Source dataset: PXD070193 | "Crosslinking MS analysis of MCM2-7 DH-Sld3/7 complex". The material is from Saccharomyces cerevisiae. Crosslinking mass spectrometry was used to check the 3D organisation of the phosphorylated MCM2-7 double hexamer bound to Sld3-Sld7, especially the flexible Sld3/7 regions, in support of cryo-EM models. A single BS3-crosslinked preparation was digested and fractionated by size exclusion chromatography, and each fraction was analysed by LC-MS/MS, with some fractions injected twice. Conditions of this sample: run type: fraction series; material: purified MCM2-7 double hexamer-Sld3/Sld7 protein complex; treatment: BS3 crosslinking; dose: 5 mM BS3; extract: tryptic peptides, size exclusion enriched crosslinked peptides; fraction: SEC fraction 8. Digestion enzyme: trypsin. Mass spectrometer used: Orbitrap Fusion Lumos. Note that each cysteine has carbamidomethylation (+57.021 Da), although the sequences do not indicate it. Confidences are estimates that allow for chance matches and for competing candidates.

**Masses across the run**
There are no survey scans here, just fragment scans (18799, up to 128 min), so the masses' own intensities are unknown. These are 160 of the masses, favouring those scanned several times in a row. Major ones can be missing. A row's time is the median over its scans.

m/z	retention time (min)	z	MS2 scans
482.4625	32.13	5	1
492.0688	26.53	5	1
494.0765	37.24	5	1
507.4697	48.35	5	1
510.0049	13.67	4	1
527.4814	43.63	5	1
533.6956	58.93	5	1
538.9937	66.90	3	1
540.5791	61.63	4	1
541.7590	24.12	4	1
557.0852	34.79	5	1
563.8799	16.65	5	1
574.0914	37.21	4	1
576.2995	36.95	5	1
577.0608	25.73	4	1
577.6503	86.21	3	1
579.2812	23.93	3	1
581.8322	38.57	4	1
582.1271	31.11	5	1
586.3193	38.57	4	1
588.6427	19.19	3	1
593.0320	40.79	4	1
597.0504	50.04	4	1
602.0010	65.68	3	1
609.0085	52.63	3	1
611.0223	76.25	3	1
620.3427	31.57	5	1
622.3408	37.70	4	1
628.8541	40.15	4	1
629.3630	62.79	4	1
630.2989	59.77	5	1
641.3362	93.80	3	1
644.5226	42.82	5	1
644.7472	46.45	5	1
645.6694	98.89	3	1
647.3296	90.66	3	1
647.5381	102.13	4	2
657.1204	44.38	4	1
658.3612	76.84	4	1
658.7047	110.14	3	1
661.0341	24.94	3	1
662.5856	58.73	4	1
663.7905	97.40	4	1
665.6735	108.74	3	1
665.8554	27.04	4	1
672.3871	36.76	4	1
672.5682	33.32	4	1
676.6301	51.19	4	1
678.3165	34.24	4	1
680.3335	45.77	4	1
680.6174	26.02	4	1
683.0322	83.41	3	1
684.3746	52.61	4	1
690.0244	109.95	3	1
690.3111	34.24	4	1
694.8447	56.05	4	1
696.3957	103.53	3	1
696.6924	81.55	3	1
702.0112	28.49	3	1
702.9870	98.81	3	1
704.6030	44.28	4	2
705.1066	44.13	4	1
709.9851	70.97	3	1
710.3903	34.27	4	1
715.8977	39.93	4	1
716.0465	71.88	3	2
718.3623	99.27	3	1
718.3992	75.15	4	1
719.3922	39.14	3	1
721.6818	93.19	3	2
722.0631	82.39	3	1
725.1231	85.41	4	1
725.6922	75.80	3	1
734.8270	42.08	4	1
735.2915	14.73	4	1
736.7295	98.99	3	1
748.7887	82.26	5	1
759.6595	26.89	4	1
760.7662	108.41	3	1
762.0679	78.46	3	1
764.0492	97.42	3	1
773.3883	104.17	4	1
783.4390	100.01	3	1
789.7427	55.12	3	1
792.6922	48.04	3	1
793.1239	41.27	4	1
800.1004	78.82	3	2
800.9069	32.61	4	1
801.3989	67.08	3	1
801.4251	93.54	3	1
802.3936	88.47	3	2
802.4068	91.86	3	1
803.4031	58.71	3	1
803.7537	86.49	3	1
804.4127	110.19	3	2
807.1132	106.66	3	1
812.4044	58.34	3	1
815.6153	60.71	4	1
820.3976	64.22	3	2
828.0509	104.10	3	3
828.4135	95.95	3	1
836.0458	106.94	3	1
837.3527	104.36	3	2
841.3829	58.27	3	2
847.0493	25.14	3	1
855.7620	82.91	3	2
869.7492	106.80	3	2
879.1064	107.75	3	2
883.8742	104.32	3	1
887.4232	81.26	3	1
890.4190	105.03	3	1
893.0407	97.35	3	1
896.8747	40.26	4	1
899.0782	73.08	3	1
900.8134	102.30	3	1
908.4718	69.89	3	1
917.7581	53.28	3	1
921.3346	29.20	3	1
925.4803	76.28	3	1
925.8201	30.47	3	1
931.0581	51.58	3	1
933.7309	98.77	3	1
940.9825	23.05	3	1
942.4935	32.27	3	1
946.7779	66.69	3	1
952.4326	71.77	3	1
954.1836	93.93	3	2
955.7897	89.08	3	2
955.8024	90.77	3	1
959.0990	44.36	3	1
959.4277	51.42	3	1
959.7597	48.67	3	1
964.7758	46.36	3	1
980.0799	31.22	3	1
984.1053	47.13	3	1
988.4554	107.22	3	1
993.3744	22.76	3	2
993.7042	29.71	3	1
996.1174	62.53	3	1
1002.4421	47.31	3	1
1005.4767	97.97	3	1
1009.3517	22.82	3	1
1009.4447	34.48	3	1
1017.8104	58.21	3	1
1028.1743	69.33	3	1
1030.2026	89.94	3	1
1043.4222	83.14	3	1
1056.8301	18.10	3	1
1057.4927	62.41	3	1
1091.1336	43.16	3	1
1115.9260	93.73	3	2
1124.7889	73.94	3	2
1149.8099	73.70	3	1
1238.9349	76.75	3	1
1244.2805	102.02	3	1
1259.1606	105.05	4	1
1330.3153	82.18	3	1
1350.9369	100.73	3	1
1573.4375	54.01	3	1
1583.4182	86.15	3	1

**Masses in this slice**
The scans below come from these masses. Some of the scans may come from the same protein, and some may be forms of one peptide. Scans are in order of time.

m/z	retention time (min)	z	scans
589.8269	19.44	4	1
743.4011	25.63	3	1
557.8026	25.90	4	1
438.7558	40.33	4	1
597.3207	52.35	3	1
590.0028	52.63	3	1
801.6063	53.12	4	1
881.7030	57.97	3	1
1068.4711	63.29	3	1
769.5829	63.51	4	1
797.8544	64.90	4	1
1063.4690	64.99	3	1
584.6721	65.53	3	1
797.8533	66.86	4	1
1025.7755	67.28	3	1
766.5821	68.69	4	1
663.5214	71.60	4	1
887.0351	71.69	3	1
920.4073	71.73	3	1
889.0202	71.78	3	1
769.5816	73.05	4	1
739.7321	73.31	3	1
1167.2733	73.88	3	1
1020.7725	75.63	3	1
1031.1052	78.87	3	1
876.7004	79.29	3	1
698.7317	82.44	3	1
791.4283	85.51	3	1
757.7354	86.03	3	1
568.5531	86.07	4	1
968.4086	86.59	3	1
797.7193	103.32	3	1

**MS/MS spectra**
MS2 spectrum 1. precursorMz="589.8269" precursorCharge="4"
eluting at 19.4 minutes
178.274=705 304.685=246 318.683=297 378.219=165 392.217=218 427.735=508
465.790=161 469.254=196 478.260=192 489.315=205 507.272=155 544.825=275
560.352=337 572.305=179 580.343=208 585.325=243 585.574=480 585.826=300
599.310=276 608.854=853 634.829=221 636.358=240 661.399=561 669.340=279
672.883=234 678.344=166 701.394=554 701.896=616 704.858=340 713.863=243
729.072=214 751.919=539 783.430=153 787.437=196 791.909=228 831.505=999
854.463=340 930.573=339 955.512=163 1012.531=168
Candidates: {"TAHRAVFATGQGASAVGLTASVRK": "99%"}
Protein: DNA replication licensing factor MCM2 (MCM2, P29469)
Fragment ions:
318.683,b6^2
392.217,b7^2
427.735,b8^2
465.790,y9^2
469.254,b9-H2O^2
478.260,b9^2
489.315,y4
544.825,y11^2
560.352,y5
580.343,y12^2
585.325,precursor-H2O^4
585.574,precursor-NH3^4
585.826,precursor-NH3^4 M+1
599.310,b12^2
608.854,y13^2
634.829,b13^2
636.358,b6
661.399,y6
669.340,b14-H2O^2
672.883,y14^2
678.344,b14^2
701.394,y15^2
701.896,y15^2 M+1
704.858,b15-H2O^2
713.863,b15^2
751.919,y16^2
783.430,b7
787.437,y17^2
791.909,b17^2
831.505,y8
854.463,b8
930.573,y9
955.512,b9
1012.531,b10

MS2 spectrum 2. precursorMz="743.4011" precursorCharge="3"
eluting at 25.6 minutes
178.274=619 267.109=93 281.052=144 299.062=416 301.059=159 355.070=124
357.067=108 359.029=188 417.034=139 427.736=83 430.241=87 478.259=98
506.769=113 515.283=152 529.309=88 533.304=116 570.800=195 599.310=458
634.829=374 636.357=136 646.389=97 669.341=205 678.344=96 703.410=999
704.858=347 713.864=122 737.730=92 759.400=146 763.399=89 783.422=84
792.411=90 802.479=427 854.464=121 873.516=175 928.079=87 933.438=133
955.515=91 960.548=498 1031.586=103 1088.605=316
Against scan 1, the neutral mass is about 128.10 Da lighter. The peaks in common include that scan's b8, b8^2, b9, b9^2, b12^2, b13^2, b14^2 and b15^2. Shifted by that mass: scan 1's y6 to 533.304 (y5 here), y8 to 703.410 (y7 here), y9 to 802.479 (y8 here).
Candidates: {"TAHRAVFATGQGASAVGLTASVR": "99%"}
Protein: DNA replication licensing factor MCM2 (MCM2, P29469)
Fragment ions:
427.736,b8^2
478.259,b9^2
506.769,b10^2
533.304,y5
570.800,b11^2
599.310,b12^2
634.829,b13^2
636.357,b6
646.389,y6
669.341,b14-H2O^2
678.344,b14^2
703.410,y7
704.858,b15-H2O^2
713.864,b15^2
737.730,precursor-NH3^3
763.399,b16^2
783.422,b7
802.479,y8
854.464,b8
873.516,y9
955.515,b9
960.548,y10
1031.586,y11
1088.605,y12

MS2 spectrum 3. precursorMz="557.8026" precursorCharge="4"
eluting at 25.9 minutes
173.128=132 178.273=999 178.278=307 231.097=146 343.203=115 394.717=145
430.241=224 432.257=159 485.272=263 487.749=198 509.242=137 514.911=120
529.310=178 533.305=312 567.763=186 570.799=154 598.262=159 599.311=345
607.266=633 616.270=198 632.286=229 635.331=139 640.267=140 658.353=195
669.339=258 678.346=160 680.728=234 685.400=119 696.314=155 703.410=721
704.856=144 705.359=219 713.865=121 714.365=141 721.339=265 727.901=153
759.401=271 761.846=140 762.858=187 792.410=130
Same neutral mass as scan 2, in a different charge state and at about the same time. Shared peaks include scan 2's b11^2, b12^2, b14^2, b15^2, y5 and y7.
Candidates: {"TAHRAVFATGQGASAVGLTASVR": "90%"}
Protein: DNA replication licensing factor MCM2 (MCM2, P29469)
Fragment ions:
432.257,y4
533.305,y5
570.799,b11^2
599.311,b12^2
669.339,b14-H2O^2
678.346,b14^2
685.400,y7-H2O
703.410,y7
704.856,b15-H2O^2
705.359,b15-H2O^2 M+1
713.865,b15^2
714.365,b15^2 M+1

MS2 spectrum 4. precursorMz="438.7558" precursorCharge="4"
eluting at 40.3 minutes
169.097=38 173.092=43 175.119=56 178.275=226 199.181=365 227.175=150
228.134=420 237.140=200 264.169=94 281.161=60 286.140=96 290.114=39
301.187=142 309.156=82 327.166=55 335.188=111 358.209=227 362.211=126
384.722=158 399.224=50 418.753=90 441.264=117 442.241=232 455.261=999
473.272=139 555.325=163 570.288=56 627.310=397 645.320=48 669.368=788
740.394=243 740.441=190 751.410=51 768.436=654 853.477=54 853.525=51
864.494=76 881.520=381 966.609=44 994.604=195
Candidates: {"LRGDINVLLLGDPGTAK": "50%", "IRGDINVLLLGDPGTAK": "50%"}
Mass alone cannot separate the I and L versions.
Protein: DNA replication licensing factor MCM2 (MCM2, P29469) (or a close relative)
Fragment ions (top candidate):
173.092,int(TA)
199.181,int(LL-CO)
227.175,int(LL)
228.134,y5-H2O^2
237.140,y5^2
286.140,y6-NH3^2
301.187,y3-H2O
327.166,int(PGTA)
335.188,b6^2
358.209,y4-H2O
384.722,b7^2
399.224,int(LLGD)
441.264,b8^2
442.241,b4
455.261,y5-H2O
473.272,y5
555.325,b5
570.288,y6-H2O
627.310,y7-H2O
645.320,y7
669.368,b6
740.394,y8-H2O
740.441,a7
751.410,b7-NH3
768.436,b7
853.477,y9-H2O
853.525,a8
864.494,b8-NH3
881.520,b8
966.609,a9
994.604,b9

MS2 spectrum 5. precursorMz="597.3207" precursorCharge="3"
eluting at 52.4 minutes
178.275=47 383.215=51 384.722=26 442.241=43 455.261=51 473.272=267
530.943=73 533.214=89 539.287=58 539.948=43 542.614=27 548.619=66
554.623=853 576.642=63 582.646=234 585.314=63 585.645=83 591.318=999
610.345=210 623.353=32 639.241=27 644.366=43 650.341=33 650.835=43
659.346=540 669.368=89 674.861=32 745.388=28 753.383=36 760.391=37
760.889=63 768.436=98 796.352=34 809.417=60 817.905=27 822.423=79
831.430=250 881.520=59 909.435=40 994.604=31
Candidates: {"LRGDINVLLLGDPGTAK + a calcium ion in place of two protons (+37.947 Da) (site open)": "45%", "IRGDINVLLLGDPGTAK plus a calcium ion in place of two protons (+37.947 Da), site not determined": "45%"}
Mass alone cannot separate the I and L versions.
Protein: DNA replication licensing factor MCM2 (MCM2, P29469) (or a close relative)
Fragment ions (top candidate):
384.722,b7^2
442.241,b4
455.261,y5-H2O
473.272,y5
591.318,precursor-H2O^3
650.341,b12-H2O^2
650.835,b12-NH3^2
659.346,b12^2
669.368,b6
674.861,y13^2
760.889,y15^2
768.436,b7
796.352,y8
822.423,b16^2
881.520,b8
909.435,y9
994.604,b9

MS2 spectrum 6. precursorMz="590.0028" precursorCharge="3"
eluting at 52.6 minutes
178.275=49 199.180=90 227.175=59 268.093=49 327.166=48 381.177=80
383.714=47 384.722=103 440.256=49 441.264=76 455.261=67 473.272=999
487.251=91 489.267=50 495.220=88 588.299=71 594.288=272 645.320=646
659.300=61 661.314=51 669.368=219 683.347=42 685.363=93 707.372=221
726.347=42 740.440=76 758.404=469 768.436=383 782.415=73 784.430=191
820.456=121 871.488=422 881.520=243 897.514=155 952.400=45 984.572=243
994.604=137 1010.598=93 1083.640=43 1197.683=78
Candidates: unidentified

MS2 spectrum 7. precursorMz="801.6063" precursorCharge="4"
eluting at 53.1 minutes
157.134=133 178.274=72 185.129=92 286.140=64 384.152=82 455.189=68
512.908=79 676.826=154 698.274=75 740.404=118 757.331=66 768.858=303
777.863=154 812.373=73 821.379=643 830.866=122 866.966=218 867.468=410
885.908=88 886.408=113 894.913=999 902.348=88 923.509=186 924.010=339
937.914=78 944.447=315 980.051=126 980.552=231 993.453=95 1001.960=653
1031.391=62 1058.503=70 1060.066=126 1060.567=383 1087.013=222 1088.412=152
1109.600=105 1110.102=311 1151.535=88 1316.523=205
Candidates: {"EGNTANEGEEGLDVFSW(ox)TEEEEREFRK": "40%"}
Protein: DNA replication licensing factor MCM2 (MCM2, P29469), if the peptide is right
Fragment ions:
286.140,int(GLD)
384.152,b4-H2O
455.189,b5-H2O
676.826,y10^2
698.274,b7-H2O
768.858,y11-H2O^2
777.863,y11^2
812.373,y12-H2O^2
821.379,y12^2
885.908,y13-H2O^2
886.408,y13-NH3^2
894.913,y13^2
902.348,b9
944.447,y14^2
993.453,y15-NH3^2
1001.960,y15^2
1031.391,b10
1058.503,y16^2
1087.013,y17^2
1088.412,b11
1151.535,y18^2
1316.523,b13

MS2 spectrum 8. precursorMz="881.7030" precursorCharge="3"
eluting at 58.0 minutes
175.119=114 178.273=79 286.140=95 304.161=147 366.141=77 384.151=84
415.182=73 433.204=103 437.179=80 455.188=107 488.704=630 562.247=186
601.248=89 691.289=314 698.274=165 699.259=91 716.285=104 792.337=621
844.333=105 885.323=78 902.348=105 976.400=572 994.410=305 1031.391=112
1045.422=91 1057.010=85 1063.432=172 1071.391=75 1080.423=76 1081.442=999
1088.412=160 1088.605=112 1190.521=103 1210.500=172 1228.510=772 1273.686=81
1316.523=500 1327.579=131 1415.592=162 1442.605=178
Candidates: {"EGNTANEGEEGLDVFSW(ox)TEEEER": "90%"}
Protein: DNA replication licensing factor MCM2 (MCM2, P29469)
Fragment ions:
175.119,y1
286.140,int(GLD)
304.161,y2
384.151,b4-H2O
415.182,int(EGLD)
433.204,y3
437.179,int(FSW(ox))
455.188,b5-H2O
488.704,y7-H2O^2
562.247,y4
691.289,y5
698.274,b7-H2O
699.259,b7-NH3
716.285,b7
792.337,y6
885.323,b9-NH3
902.348,b9
976.400,y7-H2O
994.410,y7
1031.391,b10
1063.432,y8-H2O
1071.391,b11-NH3
1081.442,y8
1088.412,b11
1210.500,y9-H2O
1228.510,y9
1316.523,b13
1327.579,y10
1415.592,b14
1442.605,y11

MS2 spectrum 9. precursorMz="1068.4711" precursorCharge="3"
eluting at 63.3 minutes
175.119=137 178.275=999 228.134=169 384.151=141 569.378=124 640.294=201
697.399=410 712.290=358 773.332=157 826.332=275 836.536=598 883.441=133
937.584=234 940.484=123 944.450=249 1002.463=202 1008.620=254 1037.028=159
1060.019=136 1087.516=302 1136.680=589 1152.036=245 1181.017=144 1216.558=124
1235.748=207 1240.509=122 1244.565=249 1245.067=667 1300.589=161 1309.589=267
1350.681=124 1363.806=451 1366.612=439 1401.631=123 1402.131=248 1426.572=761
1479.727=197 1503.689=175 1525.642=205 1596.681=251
Candidates: {"EGNTANEGEEGLDVFSW(ox)TEEEEREFRK": "30%"}
Protein: DNA replication licensing factor MCM2 (MCM2, P29469), if the peptide is right
Fragment ions:
384.151,b4-H2O
944.450,y14^2
1244.565,y20^2
1245.067,y20^2 M+1
1300.589,y21-NH3^2
1401.631,y23^2
1402.131,y23^2 M+1

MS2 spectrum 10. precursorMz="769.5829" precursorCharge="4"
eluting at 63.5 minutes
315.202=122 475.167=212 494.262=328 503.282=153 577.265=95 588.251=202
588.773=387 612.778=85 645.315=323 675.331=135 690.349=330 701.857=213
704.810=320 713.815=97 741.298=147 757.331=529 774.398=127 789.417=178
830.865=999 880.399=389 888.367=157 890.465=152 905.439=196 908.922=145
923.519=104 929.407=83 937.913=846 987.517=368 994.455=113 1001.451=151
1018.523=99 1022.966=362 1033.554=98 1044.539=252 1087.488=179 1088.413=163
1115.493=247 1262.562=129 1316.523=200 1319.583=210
Candidates: {"EGNTANEGEEGLDVFSW(ox)TEEEEREFR": "40%"}
Protein: DNA replication licensing factor MCM2 (MCM2, P29469), if the peptide is right
Fragment ions:
612.778,y9^2
704.810,y10-H2O^2
713.815,y10^2
757.331,y11^2
830.865,y12^2
880.399,y13^2
929.407,y14-NH3^2
937.913,y14^2
994.455,y7
1022.966,y16^2
1087.488,y17^2
1088.413,b11
1316.523,b13

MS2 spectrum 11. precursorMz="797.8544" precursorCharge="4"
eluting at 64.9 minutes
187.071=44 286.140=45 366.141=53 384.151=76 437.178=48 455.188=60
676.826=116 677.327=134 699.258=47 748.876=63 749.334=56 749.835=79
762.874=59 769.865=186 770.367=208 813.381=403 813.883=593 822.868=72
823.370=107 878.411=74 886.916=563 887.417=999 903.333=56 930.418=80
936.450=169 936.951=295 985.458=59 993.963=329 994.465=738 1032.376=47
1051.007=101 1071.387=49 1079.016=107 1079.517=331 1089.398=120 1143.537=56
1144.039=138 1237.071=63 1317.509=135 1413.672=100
Candidates: {"EGNTAN(deam)EGEEGLDVFSWTEEEEREFRK": "75%"}
Protein: DNA replication licensing factor MCM2 (MCM2, P29469), if the peptide is right
Fragment ions:
187.071,b2
286.140,int(GLD)
384.151,b4-H2O
455.188,b5-H2O
676.826,y10^2
677.327,y10^2 M+1
699.258,b7-H2O
769.865,y11^2
770.367,y11^2 M+1
813.381,y12^2
813.883,y12^2 M+1
886.916,y13^2
887.417,y13^2 M+1
903.333,b9
936.450,y14^2
936.951,y14^2 M+1
985.458,y15-NH3^2
993.963,y15^2
994.465,y15^2 M+1
1032.376,b10
1071.387,b11-H2O
1079.016,y17^2
1089.398,b11
1143.537,y18^2
1144.039,y18^2 M+1
1317.509,b13

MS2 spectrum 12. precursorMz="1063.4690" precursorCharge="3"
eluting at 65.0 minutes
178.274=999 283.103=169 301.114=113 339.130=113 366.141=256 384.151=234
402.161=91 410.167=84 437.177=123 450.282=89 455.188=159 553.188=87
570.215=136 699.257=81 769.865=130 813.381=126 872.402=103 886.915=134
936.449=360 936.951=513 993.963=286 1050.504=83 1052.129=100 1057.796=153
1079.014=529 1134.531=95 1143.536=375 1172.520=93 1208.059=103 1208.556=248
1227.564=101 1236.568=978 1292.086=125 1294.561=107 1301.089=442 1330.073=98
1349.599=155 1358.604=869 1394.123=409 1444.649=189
Candidates: {"EGNTAN(deam)EGEEGLDVFSWTEEEEREFRK": "99%"}
Protein: DNA replication licensing factor MCM2 (MCM2, P29469)
Fragment ions:
283.103,b3-H2O
301.114,b3
384.151,b4-H2O
402.161,b4
450.282,y3
455.188,b5-H2O
570.215,b6-H2O
699.257,b7-H2O
769.865,y11^2
813.381,y12^2
886.915,y13^2
936.449,y14^2
936.951,y14^2 M+1
993.963,y15^2
1050.504,y16^2
1057.796,precursor-NH3^3
1079.014,y17^2
1134.531,y18-H2O^2
1143.536,y18^2
1208.059,y19^2
1208.556,y19^2 M+1
1227.564,y20-H2O^2
1236.568,y20^2
1292.086,y21-H2O^2
1301.089,y21^2
1349.599,y22-H2O^2
1358.604,y22^2
1394.123,y23^2
1444.649,y24^2

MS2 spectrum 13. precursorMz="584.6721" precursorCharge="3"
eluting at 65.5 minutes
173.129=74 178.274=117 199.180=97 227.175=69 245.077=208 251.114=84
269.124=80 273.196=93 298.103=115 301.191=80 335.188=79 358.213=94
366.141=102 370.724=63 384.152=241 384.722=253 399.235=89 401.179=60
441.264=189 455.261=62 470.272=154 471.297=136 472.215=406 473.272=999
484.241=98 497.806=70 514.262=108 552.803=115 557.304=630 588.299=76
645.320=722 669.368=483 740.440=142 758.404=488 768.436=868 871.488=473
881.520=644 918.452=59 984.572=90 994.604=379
Candidates: {"LRGDINVLLLGDPGTAK": "45%", "IRGDINVLLLGDPGTAK": "45%"}
Mass alone cannot separate the I and L versions.
Protein: DNA replication licensing factor MCM2 (MCM2, P29469) (or a close relative)
Fragment ions (top candidate):
199.180,int(LL-CO)
227.175,int(LL)
301.191,y3-H2O
335.188,b6^2
358.213,y4-H2O
384.722,b7^2
441.264,b8^2
455.261,y5-H2O
473.272,y5
497.806,b9^2
588.299,y6
645.320,y7
669.368,b6
740.440,a7
758.404,y8
768.436,b7
871.488,y9
881.520,b8
984.572,y10
994.604,b9

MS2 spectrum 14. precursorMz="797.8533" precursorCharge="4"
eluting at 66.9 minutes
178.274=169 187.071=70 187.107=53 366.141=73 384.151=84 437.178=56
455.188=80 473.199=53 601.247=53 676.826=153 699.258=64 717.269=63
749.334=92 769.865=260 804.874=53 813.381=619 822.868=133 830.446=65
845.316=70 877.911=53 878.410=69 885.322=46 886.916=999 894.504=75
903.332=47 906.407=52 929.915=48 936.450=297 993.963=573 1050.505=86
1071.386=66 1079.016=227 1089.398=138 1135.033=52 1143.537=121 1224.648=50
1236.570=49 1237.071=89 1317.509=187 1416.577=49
Same neutral mass as scan 12, at another charge, but 2 min later. The peaks in common include scan 12's y12^2, y13^2, y14^2, y15^2, y16^2, y17^2, y18^2 and y20^2.
Candidates: {"EGNTAN(deam)EGEEGLDVFSWTEEEEREFRK": "85%"}
Protein: DNA replication licensing factor MCM2 (MCM2, P29469)
Fragment ions:
187.071,b2
384.151,b4-H2O
455.188,b5-H2O
473.199,b5
676.826,y10^2
699.258,b7-H2O
717.269,b7
769.865,y11^2
804.874,y12-NH3^2
813.381,y12^2
877.911,y13-H2O^2
878.410,y13-NH3^2
885.322,b9-H2O
886.916,y13^2
903.332,b9
936.450,y14^2
993.963,y15^2
1050.505,y16^2
1071.386,b11-H2O
1079.016,y17^2
1089.398,b11
1135.033,y18-NH3^2
1143.537,y18^2
1236.570,y20^2
1237.071,y20^2 M+1
1317.509,b13
1416.577,b14

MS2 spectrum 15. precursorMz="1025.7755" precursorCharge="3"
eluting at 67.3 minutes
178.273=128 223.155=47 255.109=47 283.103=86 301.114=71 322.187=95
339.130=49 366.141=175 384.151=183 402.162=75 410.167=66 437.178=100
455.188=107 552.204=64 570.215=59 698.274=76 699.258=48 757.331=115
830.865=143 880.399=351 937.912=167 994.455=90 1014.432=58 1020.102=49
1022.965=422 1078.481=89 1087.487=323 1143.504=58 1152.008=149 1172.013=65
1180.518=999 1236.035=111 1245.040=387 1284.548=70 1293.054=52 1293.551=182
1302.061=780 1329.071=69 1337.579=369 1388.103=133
Compared with scan 12, the neutral mass is about 113.08 Da lighter. Recurring here: scan 12's b3 and b4. Moved by the same mass, divided by the ion's charge: that scan's y22^2 to 1302.061 (y21^2 here), y23^2 to 1337.579 (y22^2 here), y24^2 to 1388.103 (y23^2 here).
Candidates: {"EGNTANEGEEGLDVFSW(ox)TEEEEREFR": "60%"}
Protein: DNA replication licensing factor MCM2 (MCM2, P29469), if the peptide is right
Fragment ions:
283.103,b3-H2O
301.114,b3
322.187,y2
384.151,b4-H2O
402.162,b4
455.188,b5-H2O
570.215,b6-NH3
698.274,b7-H2O
699.258,b7-NH3
757.331,y11^2
830.865,y12^2
880.399,y13^2
937.912,y14^2
994.455,y7
1020.102,precursor-NH3^3
1022.965,y16^2
1078.481,y17-H2O^2
1087.487,y17^2
1143.504,y18-NH3^2
1152.008,y18^2
1172.013,y19-NH3^2
1180.518,y19^2
1236.035,y20-H2O^2
1245.040,y20^2
1293.054,y21-H2O^2
1293.551,y21-NH3^2
1302.061,y21^2
1329.071,y22-NH3^2
1337.579,y22^2
1388.103,y23^2

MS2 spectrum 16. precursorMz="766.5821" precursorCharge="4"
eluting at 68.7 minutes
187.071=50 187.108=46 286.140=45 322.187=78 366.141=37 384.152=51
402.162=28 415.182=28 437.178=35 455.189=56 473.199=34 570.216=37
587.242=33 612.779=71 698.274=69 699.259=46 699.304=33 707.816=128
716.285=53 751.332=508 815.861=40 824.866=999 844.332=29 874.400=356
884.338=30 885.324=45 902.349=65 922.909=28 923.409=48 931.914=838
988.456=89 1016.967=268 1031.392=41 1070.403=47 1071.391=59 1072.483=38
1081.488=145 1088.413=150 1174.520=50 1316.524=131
Relative to scan 8, the neutral mass is about 420.21 Da heavier. Shared peaks include scan 8's b7, b9, b10, b11 and b13.
Candidates: {"EGNTANEGEEGLDVFSW(kyn)TEEEEREFR": "90%"}
Protein: DNA replication licensing factor MCM2 (MCM2, P29469)
Fragment ions:
187.071,b2
286.140,int(GLD)
322.187,y2
384.152,b4-H2O
402.162,b4
415.182,int(EGLD)
455.189,b5-H2O
473.199,b5
570.216,b6-NH3
587.242,b6
612.779,y9^2
698.274,b7-H2O
699.259,b7-NH3
699.304,y10-NH3^2
707.816,y10^2
716.285,b7
751.332,y11^2
815.861,y12-H2O^2
824.866,y12^2
874.400,y13^2
884.338,b9-H2O
885.324,b9-NH3
902.349,b9
922.909,y14-H2O^2
923.409,y14-NH3^2
931.914,y14^2
988.456,y15^2
1016.967,y16^2
1031.392,b10
1070.403,b11-H2O
1071.391,b11-NH3
1072.483,y17-H2O^2
1081.488,y17^2
1088.413,b11
1174.520,y19^2
1316.524,b13

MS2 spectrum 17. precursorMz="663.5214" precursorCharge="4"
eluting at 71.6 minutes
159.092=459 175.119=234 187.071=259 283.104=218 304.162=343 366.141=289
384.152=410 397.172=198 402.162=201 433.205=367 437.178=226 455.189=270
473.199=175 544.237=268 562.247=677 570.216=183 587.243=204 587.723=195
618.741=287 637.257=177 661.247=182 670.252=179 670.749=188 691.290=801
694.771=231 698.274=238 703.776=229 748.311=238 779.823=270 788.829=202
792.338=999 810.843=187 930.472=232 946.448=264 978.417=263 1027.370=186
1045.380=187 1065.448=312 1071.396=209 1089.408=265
Compared with scan 8, the neutral mass is about 7.97 Da heavier. The peaks in common include scan 8's y1, y2, y3, y4, y5 and y6.
Candidates: {"EGNTANEGEEGLDVFSWTEEEER plus an aluminium ion in place of three protons (+23.958 Da), site not determined": "90%"}
Protein: DNA replication licensing factor MCM2 (MCM2, P29469)
Fragment ions:
159.092,imm(W)
175.119,y1
187.071,b2
283.104,b3-H2O
304.162,y2
384.152,b4-H2O
402.162,b4
433.205,y3
455.189,b5-H2O
473.199,b5
544.237,y4-H2O
562.247,y4
570.216,b6-NH3
587.243,b6
691.290,y5
698.274,b7-H2O
792.338,y6
810.843,y13^2
978.417,y7
1065.448,y8
1071.396,b11-NH3

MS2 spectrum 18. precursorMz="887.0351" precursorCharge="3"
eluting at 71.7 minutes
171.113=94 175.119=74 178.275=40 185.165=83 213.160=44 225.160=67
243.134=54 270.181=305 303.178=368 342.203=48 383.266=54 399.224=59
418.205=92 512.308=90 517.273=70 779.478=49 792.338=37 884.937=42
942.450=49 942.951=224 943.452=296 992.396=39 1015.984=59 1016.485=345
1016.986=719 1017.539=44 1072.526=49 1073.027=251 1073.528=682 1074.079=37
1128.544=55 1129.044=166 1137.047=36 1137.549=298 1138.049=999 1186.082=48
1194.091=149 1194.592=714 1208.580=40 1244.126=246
Candidates: not identified

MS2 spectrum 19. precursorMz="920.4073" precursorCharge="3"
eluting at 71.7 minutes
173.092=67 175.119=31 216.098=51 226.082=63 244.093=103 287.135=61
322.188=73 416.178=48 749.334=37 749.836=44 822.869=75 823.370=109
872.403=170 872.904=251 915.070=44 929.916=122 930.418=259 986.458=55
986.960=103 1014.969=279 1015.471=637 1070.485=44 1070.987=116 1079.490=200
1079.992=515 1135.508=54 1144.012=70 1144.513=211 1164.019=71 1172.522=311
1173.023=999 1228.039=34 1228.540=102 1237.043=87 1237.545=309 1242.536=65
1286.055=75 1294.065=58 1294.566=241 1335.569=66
Candidates: {"TANEGEEGLDVFSWTEEEEREFR": "99%"}
Protein: DNA replication licensing factor MCM2 (MCM2, P29469)
Fragment ions:
173.092,b2
175.119,y1
287.135,b3
322.188,y2
416.178,b4
749.334,y11^2
749.836,y11^2 M+1
822.869,y12^2
823.370,y12^2 M+1
872.403,y13^2
872.904,y13^2 M+1
929.916,y14^2
930.418,y14^2 M+1
986.458,y15^2
986.960,y15^2 M+1
1014.969,y16^2
1015.471,y16^2 M+1
1070.485,y17-H2O^2
1070.987,y17-NH3^2
1079.490,y17^2
1135.508,y18-NH3^2
1144.012,y18^2
1164.019,y19-NH3^2
1172.522,y19^2
1228.039,y20-H2O^2
1228.540,y20-NH3^2
1237.043,y20^2
1294.065,y21^2

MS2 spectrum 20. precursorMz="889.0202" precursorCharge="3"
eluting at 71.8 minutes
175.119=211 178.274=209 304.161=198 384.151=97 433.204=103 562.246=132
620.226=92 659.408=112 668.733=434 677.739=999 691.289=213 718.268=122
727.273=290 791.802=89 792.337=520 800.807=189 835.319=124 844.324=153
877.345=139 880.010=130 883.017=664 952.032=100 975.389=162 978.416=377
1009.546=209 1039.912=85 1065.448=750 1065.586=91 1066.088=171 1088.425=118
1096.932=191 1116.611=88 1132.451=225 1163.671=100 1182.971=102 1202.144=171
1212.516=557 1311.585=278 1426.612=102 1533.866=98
Compared with scan 17, this peptide measures about 13.98 Da heavier. Shared peaks include that scan's y1, y2, y3, y4, y5, y6, y7 and y8.
Candidates: {"EGNTANEGEEGLDVFSWTEEEER and a calcium ion in place of two protons (+37.947 Da), position not fixed by the fragments": "90%"}
Protein: DNA replication licensing factor MCM2 (MCM2, P29469)
Fragment ions:
175.119,y1
304.161,y2
384.151,b4-H2O
433.204,y3
562.246,y4
691.289,y5
792.337,y6
883.017,precursor-H2O^3
975.389,y16^2
978.416,y7
1039.912,y17^2
1065.448,y8
1088.425,y18-NH3^2
1096.932,y18^2
1132.451,y19^2
1182.971,y20^2
1212.516,y9
1311.585,y10
1426.612,y11

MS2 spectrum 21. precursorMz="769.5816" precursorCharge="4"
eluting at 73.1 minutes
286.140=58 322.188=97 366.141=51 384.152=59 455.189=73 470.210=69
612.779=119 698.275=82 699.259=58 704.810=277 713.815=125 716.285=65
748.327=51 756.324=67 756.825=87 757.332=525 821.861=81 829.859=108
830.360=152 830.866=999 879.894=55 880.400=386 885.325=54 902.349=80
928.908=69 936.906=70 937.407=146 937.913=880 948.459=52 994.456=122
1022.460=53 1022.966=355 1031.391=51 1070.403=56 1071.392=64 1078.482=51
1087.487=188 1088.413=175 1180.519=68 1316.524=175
Relative to scan 8, the neutral mass is about 432.21 Da heavier. The peaks in common include that scan's b7, b9, b10, b11 and b13. Moved by the same mass: scan 8's y4 to 994.456 (y7 here).
Candidates: {"EGNTANEGEEGLDVFSW(ox)TEEEEREFR": "85%"}
Protein: DNA replication licensing factor MCM2 (MCM2, P29469)
Fragment ions:
286.140,int(GLD)
322.188,y2
384.152,b4-H2O
455.189,b5-H2O
612.779,y9^2
698.275,b7-H2O
699.259,b7-NH3
704.810,y10-H2O^2
713.815,y10^2
716.285,b7
748.327,y11-H2O^2
757.332,y11^2
821.861,y12-H2O^2
830.360,y20^3
830.866,y12^2
880.400,y13^2
885.325,b9-NH3
902.349,b9
928.908,y14-H2O^2
937.913,y14^2
994.456,y7
1022.966,y16^2
1031.391,b10
1070.403,b11-H2O
1071.392,b11-NH3
1078.482,y17-H2O^2
1087.487,y17^2
1088.413,b11
1180.519,y19^2
1316.524,b13

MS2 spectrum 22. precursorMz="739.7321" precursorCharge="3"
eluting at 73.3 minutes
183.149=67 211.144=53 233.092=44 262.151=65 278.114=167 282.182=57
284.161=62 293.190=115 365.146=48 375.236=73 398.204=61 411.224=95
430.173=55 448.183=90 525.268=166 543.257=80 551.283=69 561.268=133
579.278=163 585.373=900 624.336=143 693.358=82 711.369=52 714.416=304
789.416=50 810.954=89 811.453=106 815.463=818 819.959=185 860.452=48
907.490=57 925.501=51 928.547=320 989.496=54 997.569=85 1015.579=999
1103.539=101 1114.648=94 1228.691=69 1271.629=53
Candidates: {"YNSTLPLAQ(deam)NVSLTEPILSR": "95%"}
Protein: DNA replication licensing factor MCM2 (MCM2, P29469)
Fragment ions:
183.149,int(LP-CO)
211.144,int(LP)
262.151,y2
278.114,b2
282.182,int(PLA)
293.190,y5^2
365.146,b3
375.236,y3
411.224,int(PLAQ(deam))
448.183,b4-H2O
525.268,int(PLAQ(deam)N)
551.283,a5
561.268,b5-H2O
579.278,b5
585.373,y5
624.336,int(PLAQ(deam)NV)
714.416,y6
789.416,b7
810.954,y15-H2O^2
811.453,y15-NH3^2
815.463,y7
819.959,y15^2
860.452,b8
928.547,y8
989.496,b9
997.569,y9-H2O
1015.579,y9
1103.539,b10
1114.648,y10
1228.691,y11
1271.629,b12-H2O

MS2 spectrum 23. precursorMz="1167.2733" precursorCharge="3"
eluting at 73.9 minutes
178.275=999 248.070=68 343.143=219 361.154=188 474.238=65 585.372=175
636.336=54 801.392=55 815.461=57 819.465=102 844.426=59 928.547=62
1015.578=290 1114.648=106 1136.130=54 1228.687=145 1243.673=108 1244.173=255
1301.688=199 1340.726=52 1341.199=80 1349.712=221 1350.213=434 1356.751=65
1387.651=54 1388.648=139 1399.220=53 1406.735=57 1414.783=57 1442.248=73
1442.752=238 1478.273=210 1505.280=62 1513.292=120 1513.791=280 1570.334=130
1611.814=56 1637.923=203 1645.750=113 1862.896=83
Candidates: {"CSIIAAANPN(deam)GGRYNSTLPLAQNVSLTEPILSR as its M+1 isotope": "80%", "CSIIAAANPNGGRYN(deam)STLPLAQNVSLTEPILSR as its M+1 isotope": "5%"}
Protein: DNA replication licensing factor MCM2 (MCM2, P29469)
Fragment ions (top candidate):
248.070,b2
343.143,b3-H2O
361.154,b3
474.238,b4
585.372,y5
801.392,b8
815.461,y7
819.465,y15^2
928.547,y8
1015.578,y9
1114.648,y10
1228.687,y11
1243.673,y23^2
1244.173,y23^2 M+1
1341.199,y25-NH3^2
1349.712,y25^2
1350.213,y25^2 M+1
1356.751,y12
1406.735,y26^2
1442.248,y27^2
1442.752,y27^2 M+1
1513.292,y29^2
1513.791,y29^2 M+1
1637.923,y15

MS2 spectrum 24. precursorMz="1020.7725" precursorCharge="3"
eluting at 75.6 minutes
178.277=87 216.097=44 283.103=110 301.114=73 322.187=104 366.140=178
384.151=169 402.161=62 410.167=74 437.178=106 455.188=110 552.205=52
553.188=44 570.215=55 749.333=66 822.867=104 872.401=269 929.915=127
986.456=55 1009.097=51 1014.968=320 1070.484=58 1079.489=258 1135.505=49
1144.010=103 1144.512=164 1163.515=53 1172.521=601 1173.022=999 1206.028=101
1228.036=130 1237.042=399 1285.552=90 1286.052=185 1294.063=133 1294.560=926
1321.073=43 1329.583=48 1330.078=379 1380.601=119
Relative to scan 14, the neutral mass is about 128.09 Da lighter. Shifted by that mass, divided by the ion's charge: scan 14's y12^2 to 749.333 (y11^2 here), y13^2 to 822.867 (y12^2 here), y14^2 to 872.401 (y13^2 here), y15^2 to 929.915 (y14^2 here), y16^2 to 986.456 (y15^2 here).
Candidates: {"EGNTAN(deam)EGEEGLDVFSWTEEEEREFR": "98%"}
Protein: DNA replication licensing factor MCM2 (MCM2, P29469)
Fragment ions:
216.097,int(NT)
283.103,b3-H2O
301.114,b3
322.187,y2
384.151,b4-H2O
402.161,b4
455.188,b5-H2O
570.215,b6-H2O
749.333,y11^2
822.867,y12^2
872.401,y13^2
929.915,y14^2
986.456,y15^2
1014.968,y16^2
1070.484,y17-H2O^2
1079.489,y17^2
1135.505,y18-NH3^2
1144.010,y18^2
1144.512,y18^2 M+1
1163.515,y19-H2O^2
1172.521,y19^2
1173.022,y19^2 M+1
1228.036,y20-H2O^2
1237.042,y20^2
1285.552,y21-H2O^2
1286.052,y21-NH3^2
1294.560,y21^2
1321.073,y22-H2O^2
1330.078,y22^2
1380.601,y23^2

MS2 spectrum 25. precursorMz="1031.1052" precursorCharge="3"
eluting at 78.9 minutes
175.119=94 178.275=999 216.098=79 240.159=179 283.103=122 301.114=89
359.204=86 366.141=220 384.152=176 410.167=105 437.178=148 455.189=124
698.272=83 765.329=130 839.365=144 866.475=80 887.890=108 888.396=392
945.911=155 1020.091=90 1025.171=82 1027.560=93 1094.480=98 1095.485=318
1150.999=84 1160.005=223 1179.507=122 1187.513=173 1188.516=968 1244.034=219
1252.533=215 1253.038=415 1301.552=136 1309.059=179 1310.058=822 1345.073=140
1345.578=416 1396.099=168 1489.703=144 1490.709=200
Candidates: {"EGNTANEGEEGLDVFSW(diox)TEEEEREFR": "35%"}
Protein: DNA replication licensing factor MCM2 (MCM2, P29469), if the peptide is right
Fragment ions:
175.119,y1
216.098,int(NT)
283.103,b3-H2O
301.114,b3
384.152,b4-H2O
455.189,b5-H2O
698.272,b7-H2O
765.329,y11^2
888.396,y13^2
945.911,y14^2
1095.485,y17^2
1150.999,y18-H2O^2
1160.005,y18^2
1179.507,y19-H2O^2
1188.516,y19^2
1244.034,y20-H2O^2
1253.038,y20^2
1301.552,y21-NH3^2
1310.058,y21^2
1345.578,y22^2
1396.099,y23^2

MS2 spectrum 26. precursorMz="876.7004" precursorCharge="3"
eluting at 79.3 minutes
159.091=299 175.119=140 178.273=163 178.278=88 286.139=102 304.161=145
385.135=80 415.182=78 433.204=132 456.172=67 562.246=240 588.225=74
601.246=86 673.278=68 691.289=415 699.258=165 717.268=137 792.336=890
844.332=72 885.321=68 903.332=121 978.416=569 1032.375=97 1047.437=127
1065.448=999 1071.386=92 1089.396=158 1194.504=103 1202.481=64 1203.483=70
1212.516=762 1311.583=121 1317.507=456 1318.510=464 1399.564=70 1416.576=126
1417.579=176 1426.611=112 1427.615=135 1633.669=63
Relative to scan 14, this peptide measures about 560.30 Da lighter. Recurring here: scan 14's b7, b9, b11, b13 and b14.
Candidates: {"EGN(deam)TANEGEEGLDVFSWTEEEER": "90%"}
Protein: DNA replication licensing factor MCM2 (MCM2, P29469)
Fragment ions:
159.091,imm(W)
175.119,y1
286.139,int(GLD)
304.161,y2
385.135,b4-H2O
415.182,int(EGLD)
433.204,y3
456.172,b5-H2O
562.246,y4
588.225,b6
673.278,y5-H2O
691.289,y5
699.258,b7-H2O
717.268,b7
792.336,y6
885.321,b9-H2O
903.332,b9
978.416,y7
1032.375,b10
1047.437,y8-H2O
1065.448,y8
1071.386,b11-H2O
1089.396,b11
1194.504,y9-H2O
1202.481,b12
1203.483,b12 M+1
1212.516,y9
1311.583,y10
1317.507,b13
1318.510,b13 M+1
1416.576,b14
1417.579,b14 M+1
1426.611,y11
1427.615,y11 M+1

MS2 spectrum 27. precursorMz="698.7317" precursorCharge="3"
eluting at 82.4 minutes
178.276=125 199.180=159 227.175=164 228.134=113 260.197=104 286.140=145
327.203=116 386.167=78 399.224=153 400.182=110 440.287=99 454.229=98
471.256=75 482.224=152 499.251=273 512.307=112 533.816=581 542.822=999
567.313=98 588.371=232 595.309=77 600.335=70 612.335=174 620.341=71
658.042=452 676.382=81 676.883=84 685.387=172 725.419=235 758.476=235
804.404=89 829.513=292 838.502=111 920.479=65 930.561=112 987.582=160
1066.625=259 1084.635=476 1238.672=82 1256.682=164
Candidates: {"GDINVLLLGDPGTAK(ac)SQILK": "45%", "GDINVLLLGDPGTAK(ac)SQLLK": "45%"}
Mass alone cannot separate the I and L versions.
Protein: DNA replication licensing factor MCM2 (MCM2, P29469) (or a close relative)
Fragment ions (top candidate):
199.180,int(LL-CO)
227.175,int(LL)
228.134,int(IN)
260.197,y2
286.140,b3
327.203,int(INV)
399.224,int(LLGD)
400.182,b4
440.287,int(INVL)
471.256,a5
482.224,b5-NH3
499.251,b5
533.816,y10-H2O^2
542.822,y10^2
588.371,y5
595.309,b6-NH3
600.335,y11^2
612.335,b6
676.382,y13-H2O^2
676.883,y13-H2O^2 M+1
685.387,y13^2
725.419,b7
758.476,y6
829.513,y7
838.502,b8
930.561,y8
987.582,y9
1066.625,y10-H2O
1084.635,y10
1238.672,y12-H2O
1256.682,y12

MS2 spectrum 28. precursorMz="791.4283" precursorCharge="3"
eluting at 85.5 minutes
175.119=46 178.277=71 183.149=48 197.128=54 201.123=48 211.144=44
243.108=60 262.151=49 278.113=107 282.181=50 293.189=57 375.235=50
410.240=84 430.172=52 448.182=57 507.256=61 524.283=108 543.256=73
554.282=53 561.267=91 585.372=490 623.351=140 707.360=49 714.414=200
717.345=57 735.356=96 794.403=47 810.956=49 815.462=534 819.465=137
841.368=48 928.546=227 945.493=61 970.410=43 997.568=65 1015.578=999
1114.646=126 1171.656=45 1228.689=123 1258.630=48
Compared with scan 22, this peptide measures about 155.09 Da heavier. Recurring here: scan 22's y5, y5^2, y6, y7, y8, y9, y10 and y11.
Candidates: {"RYNSTLPLAQNVSLTEPILSR": "90%"}
Protein: DNA replication licensing factor MCM2 (MCM2, P29469)
Fragment ions:
175.119,y1
183.149,int(LP-CO)
201.123,int(SL)
211.144,int(LP)
243.108,int(QN)
262.151,y2
278.113,int(YN)
282.181,int(PLA)
293.189,y5^2
375.235,y3
410.240,int(PLAQ)
524.283,int(PLAQN)
585.372,y5
623.351,int(PLAQNV)
714.414,y6
810.956,y15-NH3^2
815.462,y7
819.465,y15^2
928.546,y8
997.568,y9-H2O
1015.578,y9
1114.646,y10
1228.689,y11

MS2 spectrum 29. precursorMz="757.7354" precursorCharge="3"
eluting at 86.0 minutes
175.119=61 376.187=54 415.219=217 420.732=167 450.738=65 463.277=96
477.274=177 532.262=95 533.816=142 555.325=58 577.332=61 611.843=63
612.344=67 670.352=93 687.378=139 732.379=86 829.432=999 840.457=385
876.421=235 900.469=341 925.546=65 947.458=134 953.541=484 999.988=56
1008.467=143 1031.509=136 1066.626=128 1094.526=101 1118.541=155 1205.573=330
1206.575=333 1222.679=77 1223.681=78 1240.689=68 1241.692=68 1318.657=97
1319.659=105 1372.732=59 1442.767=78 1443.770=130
Candidates: {"DRGIIDK(ac)IISSMAPSIYGHR": "90%"}
Protein: DNA replication licensing factor MCM2 (MCM2, P29469)
Fragment ions:
175.119,y1
415.219,y7^2
420.732,b7^2
450.738,y8^2
477.274,b8^2
532.262,y4
533.816,b9^2
555.325,b5
577.332,b10^2
611.843,b11-H2O^2
612.344,b11-H2O^2 M+1
670.352,b6
732.379,y6
829.432,y7
840.457,b7
900.469,y8
925.546,a8
953.541,b8
1031.509,y9
1066.626,b9
1118.541,y10
1205.573,y11
1206.575,y11 M+1
1222.679,b11-H2O
1223.681,b11-H2O M+1
1240.689,b11
1241.692,b11 M+1
1318.657,y12
1319.659,y12 M+1
1442.767,b13
1443.770,b13 M+1

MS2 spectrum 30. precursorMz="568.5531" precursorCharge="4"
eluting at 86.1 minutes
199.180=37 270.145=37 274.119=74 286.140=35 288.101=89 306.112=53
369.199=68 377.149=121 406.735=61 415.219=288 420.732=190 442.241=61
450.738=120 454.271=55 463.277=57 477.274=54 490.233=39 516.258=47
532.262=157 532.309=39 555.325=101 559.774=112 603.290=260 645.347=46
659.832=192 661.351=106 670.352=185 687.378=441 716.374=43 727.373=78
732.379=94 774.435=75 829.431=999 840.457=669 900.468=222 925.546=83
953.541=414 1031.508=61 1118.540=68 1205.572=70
The same neutral mass as scan 29, at another charge and at about the same time. The peaks in common include that scan's y6, y7, y7^2, y8, y8^2, y9, y10 and y11.
Candidates: {"DRGIIDK(ac)IISSMAPSIYGHR": "90%"}
Protein: DNA replication licensing factor MCM2 (MCM2, P29469)
Fragment ions:
286.140,int(DK(ac))
288.101,int(SSM-H2O)
306.112,int(SSM)
369.199,y3
377.149,int(SSMA)
415.219,y7^2
420.732,b7^2
442.241,b4
450.738,y8^2
477.274,b8^2
516.258,y9^2
532.262,y4
555.325,b5
559.774,y10^2
603.290,y11^2
645.347,y5
659.832,y12^2
670.352,b6
716.374,y13^2
732.379,y6
829.431,y7
840.457,b7
900.468,y8
925.546,a8
953.541,b8
1031.508,y9
1118.540,y10
1205.572,y11

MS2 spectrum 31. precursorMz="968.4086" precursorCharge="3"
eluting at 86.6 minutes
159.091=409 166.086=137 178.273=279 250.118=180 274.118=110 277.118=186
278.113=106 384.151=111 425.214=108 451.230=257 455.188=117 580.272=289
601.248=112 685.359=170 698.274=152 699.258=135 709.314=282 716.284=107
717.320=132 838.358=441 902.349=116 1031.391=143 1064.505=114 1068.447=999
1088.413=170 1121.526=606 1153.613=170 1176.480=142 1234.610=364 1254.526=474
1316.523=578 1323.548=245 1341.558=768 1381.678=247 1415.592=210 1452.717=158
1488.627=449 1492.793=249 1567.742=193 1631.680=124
Compared with scan 16, this peptide measures about 160.10 Da lighter. Recurring here: that scan's b7, b9, b10, b11 and b13.
Candidates: {"EGNTANEGEEGLDVFSWTEEEEREF": "99%"}
Protein: DNA replication licensing factor MCM2 (MCM2, P29469)
Fragment ions:
159.091,imm(W)
166.086,y1
274.118,int(SW)
277.118,y2-H2O
384.151,b4-H2O
451.230,y3
455.188,b5-H2O
580.272,y4
698.274,b7-H2O
699.258,b7-NH3
709.314,y5
716.284,b7
838.358,y6
902.349,b9
1031.391,b10
1068.447,y8
1088.413,b11
1254.526,y9
1316.523,b13
1323.548,y10-H2O
1341.558,y10
1415.592,b14
1488.627,y11
1631.680,b16-H2O

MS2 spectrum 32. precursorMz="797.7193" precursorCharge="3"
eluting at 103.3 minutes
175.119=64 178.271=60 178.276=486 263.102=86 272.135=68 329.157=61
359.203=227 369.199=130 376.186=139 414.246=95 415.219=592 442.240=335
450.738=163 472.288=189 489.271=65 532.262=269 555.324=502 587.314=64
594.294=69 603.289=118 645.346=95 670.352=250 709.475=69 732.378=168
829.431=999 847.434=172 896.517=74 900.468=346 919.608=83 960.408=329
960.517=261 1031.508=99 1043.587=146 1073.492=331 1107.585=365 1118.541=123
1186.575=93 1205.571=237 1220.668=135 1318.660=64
Candidates: {"DRGIIDKIIS(ph)S(ph)MAPSIYGHR as its M+2 isotope": "90%"}
Protein: DNA replication licensing factor MCM2 (MCM2, P29469)
Fragment ions:
175.119,y1
272.135,b2
329.157,b3
369.199,y3
414.246,a4
415.219,y7^2
442.240,b4
450.738,y8^2
532.262,y4
555.324,b5
645.346,y5
670.352,b6
732.378,y6
829.431,y7
900.468,y8
1031.508,y9

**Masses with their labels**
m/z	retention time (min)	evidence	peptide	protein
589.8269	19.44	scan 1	TAHRAVFATGQGASAVGLTASVRK	MCM2
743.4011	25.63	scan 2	TAHRAVFATGQGASAVGLTASVR	MCM2
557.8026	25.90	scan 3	TAHRAVFATGQGASAVGLTASVR	MCM2
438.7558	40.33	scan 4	LRGDINVLLLGDPGTAK (I or L uncertain)	MCM2 (or a close relative)
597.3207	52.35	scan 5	LRGDINVLLLGDPGTAK plus a calcium ion in place of two protons (+37.947 Da), site not determined (I or L uncertain)	MCM2 (or a close relative)
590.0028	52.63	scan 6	unknown	-
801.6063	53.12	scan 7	EGNTANEGEEGLDVFSW(ox)TEEEEREFRK (only a guess)	MCM2, if the peptide is right
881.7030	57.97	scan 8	EGNTANEGEEGLDVFSW(ox)TEEEER	MCM2
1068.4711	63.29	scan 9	EGNTANEGEEGLDVFSW(ox)TEEEEREFRK (only a guess)	MCM2, if the peptide is right
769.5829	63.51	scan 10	EGNTANEGEEGLDVFSW(ox)TEEEEREFR (only a guess)	MCM2, if the peptide is right
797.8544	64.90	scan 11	EGNTAN(deam)EGEEGLDVFSWTEEEEREFRK (uncertain)	MCM2, if the peptide is right
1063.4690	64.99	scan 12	EGNTAN(deam)EGEEGLDVFSWTEEEEREFRK	MCM2
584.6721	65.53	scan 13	LRGDINVLLLGDPGTAK (I or L uncertain)	MCM2 (or a close relative)
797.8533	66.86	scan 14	EGNTAN(deam)EGEEGLDVFSWTEEEEREFRK	MCM2
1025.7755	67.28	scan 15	EGNTANEGEEGLDVFSW(ox)TEEEEREFR (uncertain)	MCM2, if the peptide is right
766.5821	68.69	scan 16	EGNTANEGEEGLDVFSW(kyn)TEEEEREFR	MCM2
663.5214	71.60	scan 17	EGNTANEGEEGLDVFSWTEEEER plus an aluminium ion in place of three protons (+23.958 Da), site not determined	MCM2
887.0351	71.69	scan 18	unknown	-
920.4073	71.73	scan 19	TANEGEEGLDVFSWTEEEEREFR	MCM2
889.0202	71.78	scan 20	EGNTANEGEEGLDVFSWTEEEER, carrying a calcium ion in place of two protons (+37.947 Da) at an undetermined site	MCM2
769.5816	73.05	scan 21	EGNTANEGEEGLDVFSW(ox)TEEEEREFR	MCM2
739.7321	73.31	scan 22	YNSTLPLAQ(deam)NVSLTEPILSR	MCM2
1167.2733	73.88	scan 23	CSIIAAANPN(deam)GGRYNSTLPLAQNVSLTEPILSR as its M+1 isotope (uncertain)	MCM2
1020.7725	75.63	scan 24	EGNTAN(deam)EGEEGLDVFSWTEEEEREFR	MCM2
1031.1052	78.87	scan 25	EGNTANEGEEGLDVFSW(diox)TEEEEREFR (only a guess)	MCM2, if the peptide is right
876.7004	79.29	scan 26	EGN(deam)TANEGEEGLDVFSWTEEEER	MCM2
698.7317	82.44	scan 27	GDINVLLLGDPGTAK(ac)SQILK (I or L uncertain)	MCM2 (or a close relative)
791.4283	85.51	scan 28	RYNSTLPLAQNVSLTEPILSR	MCM2
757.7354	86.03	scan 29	DRGIIDK(ac)IISSMAPSIYGHR	MCM2
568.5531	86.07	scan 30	DRGIIDK(ac)IISSMAPSIYGHR	MCM2
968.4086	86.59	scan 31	EGNTANEGEEGLDVFSWTEEEEREF	MCM2
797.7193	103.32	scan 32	DRGIIDKIIS(ph)S(ph)MAPSIYGHR as its M+2 isotope	MCM2

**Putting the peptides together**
- Scans 1, 2, 3, 4, 5, 8, 12, 13, 14, 16, 17, 19, 20, 21, 22, 23, 24, 26, 27, 28, 29, 30, 31 and 32: 13 peptides of DNA replication licensing factor MCM2 (MCM2, P29469). These scans cover residues 460-486, 490-509, 533-554, 559-582 and 644-676 of its 868 residues. 2 of the peptides could also come from a close relative. Scans 7, 9, 10, 11, 15 and 25 may belong here too.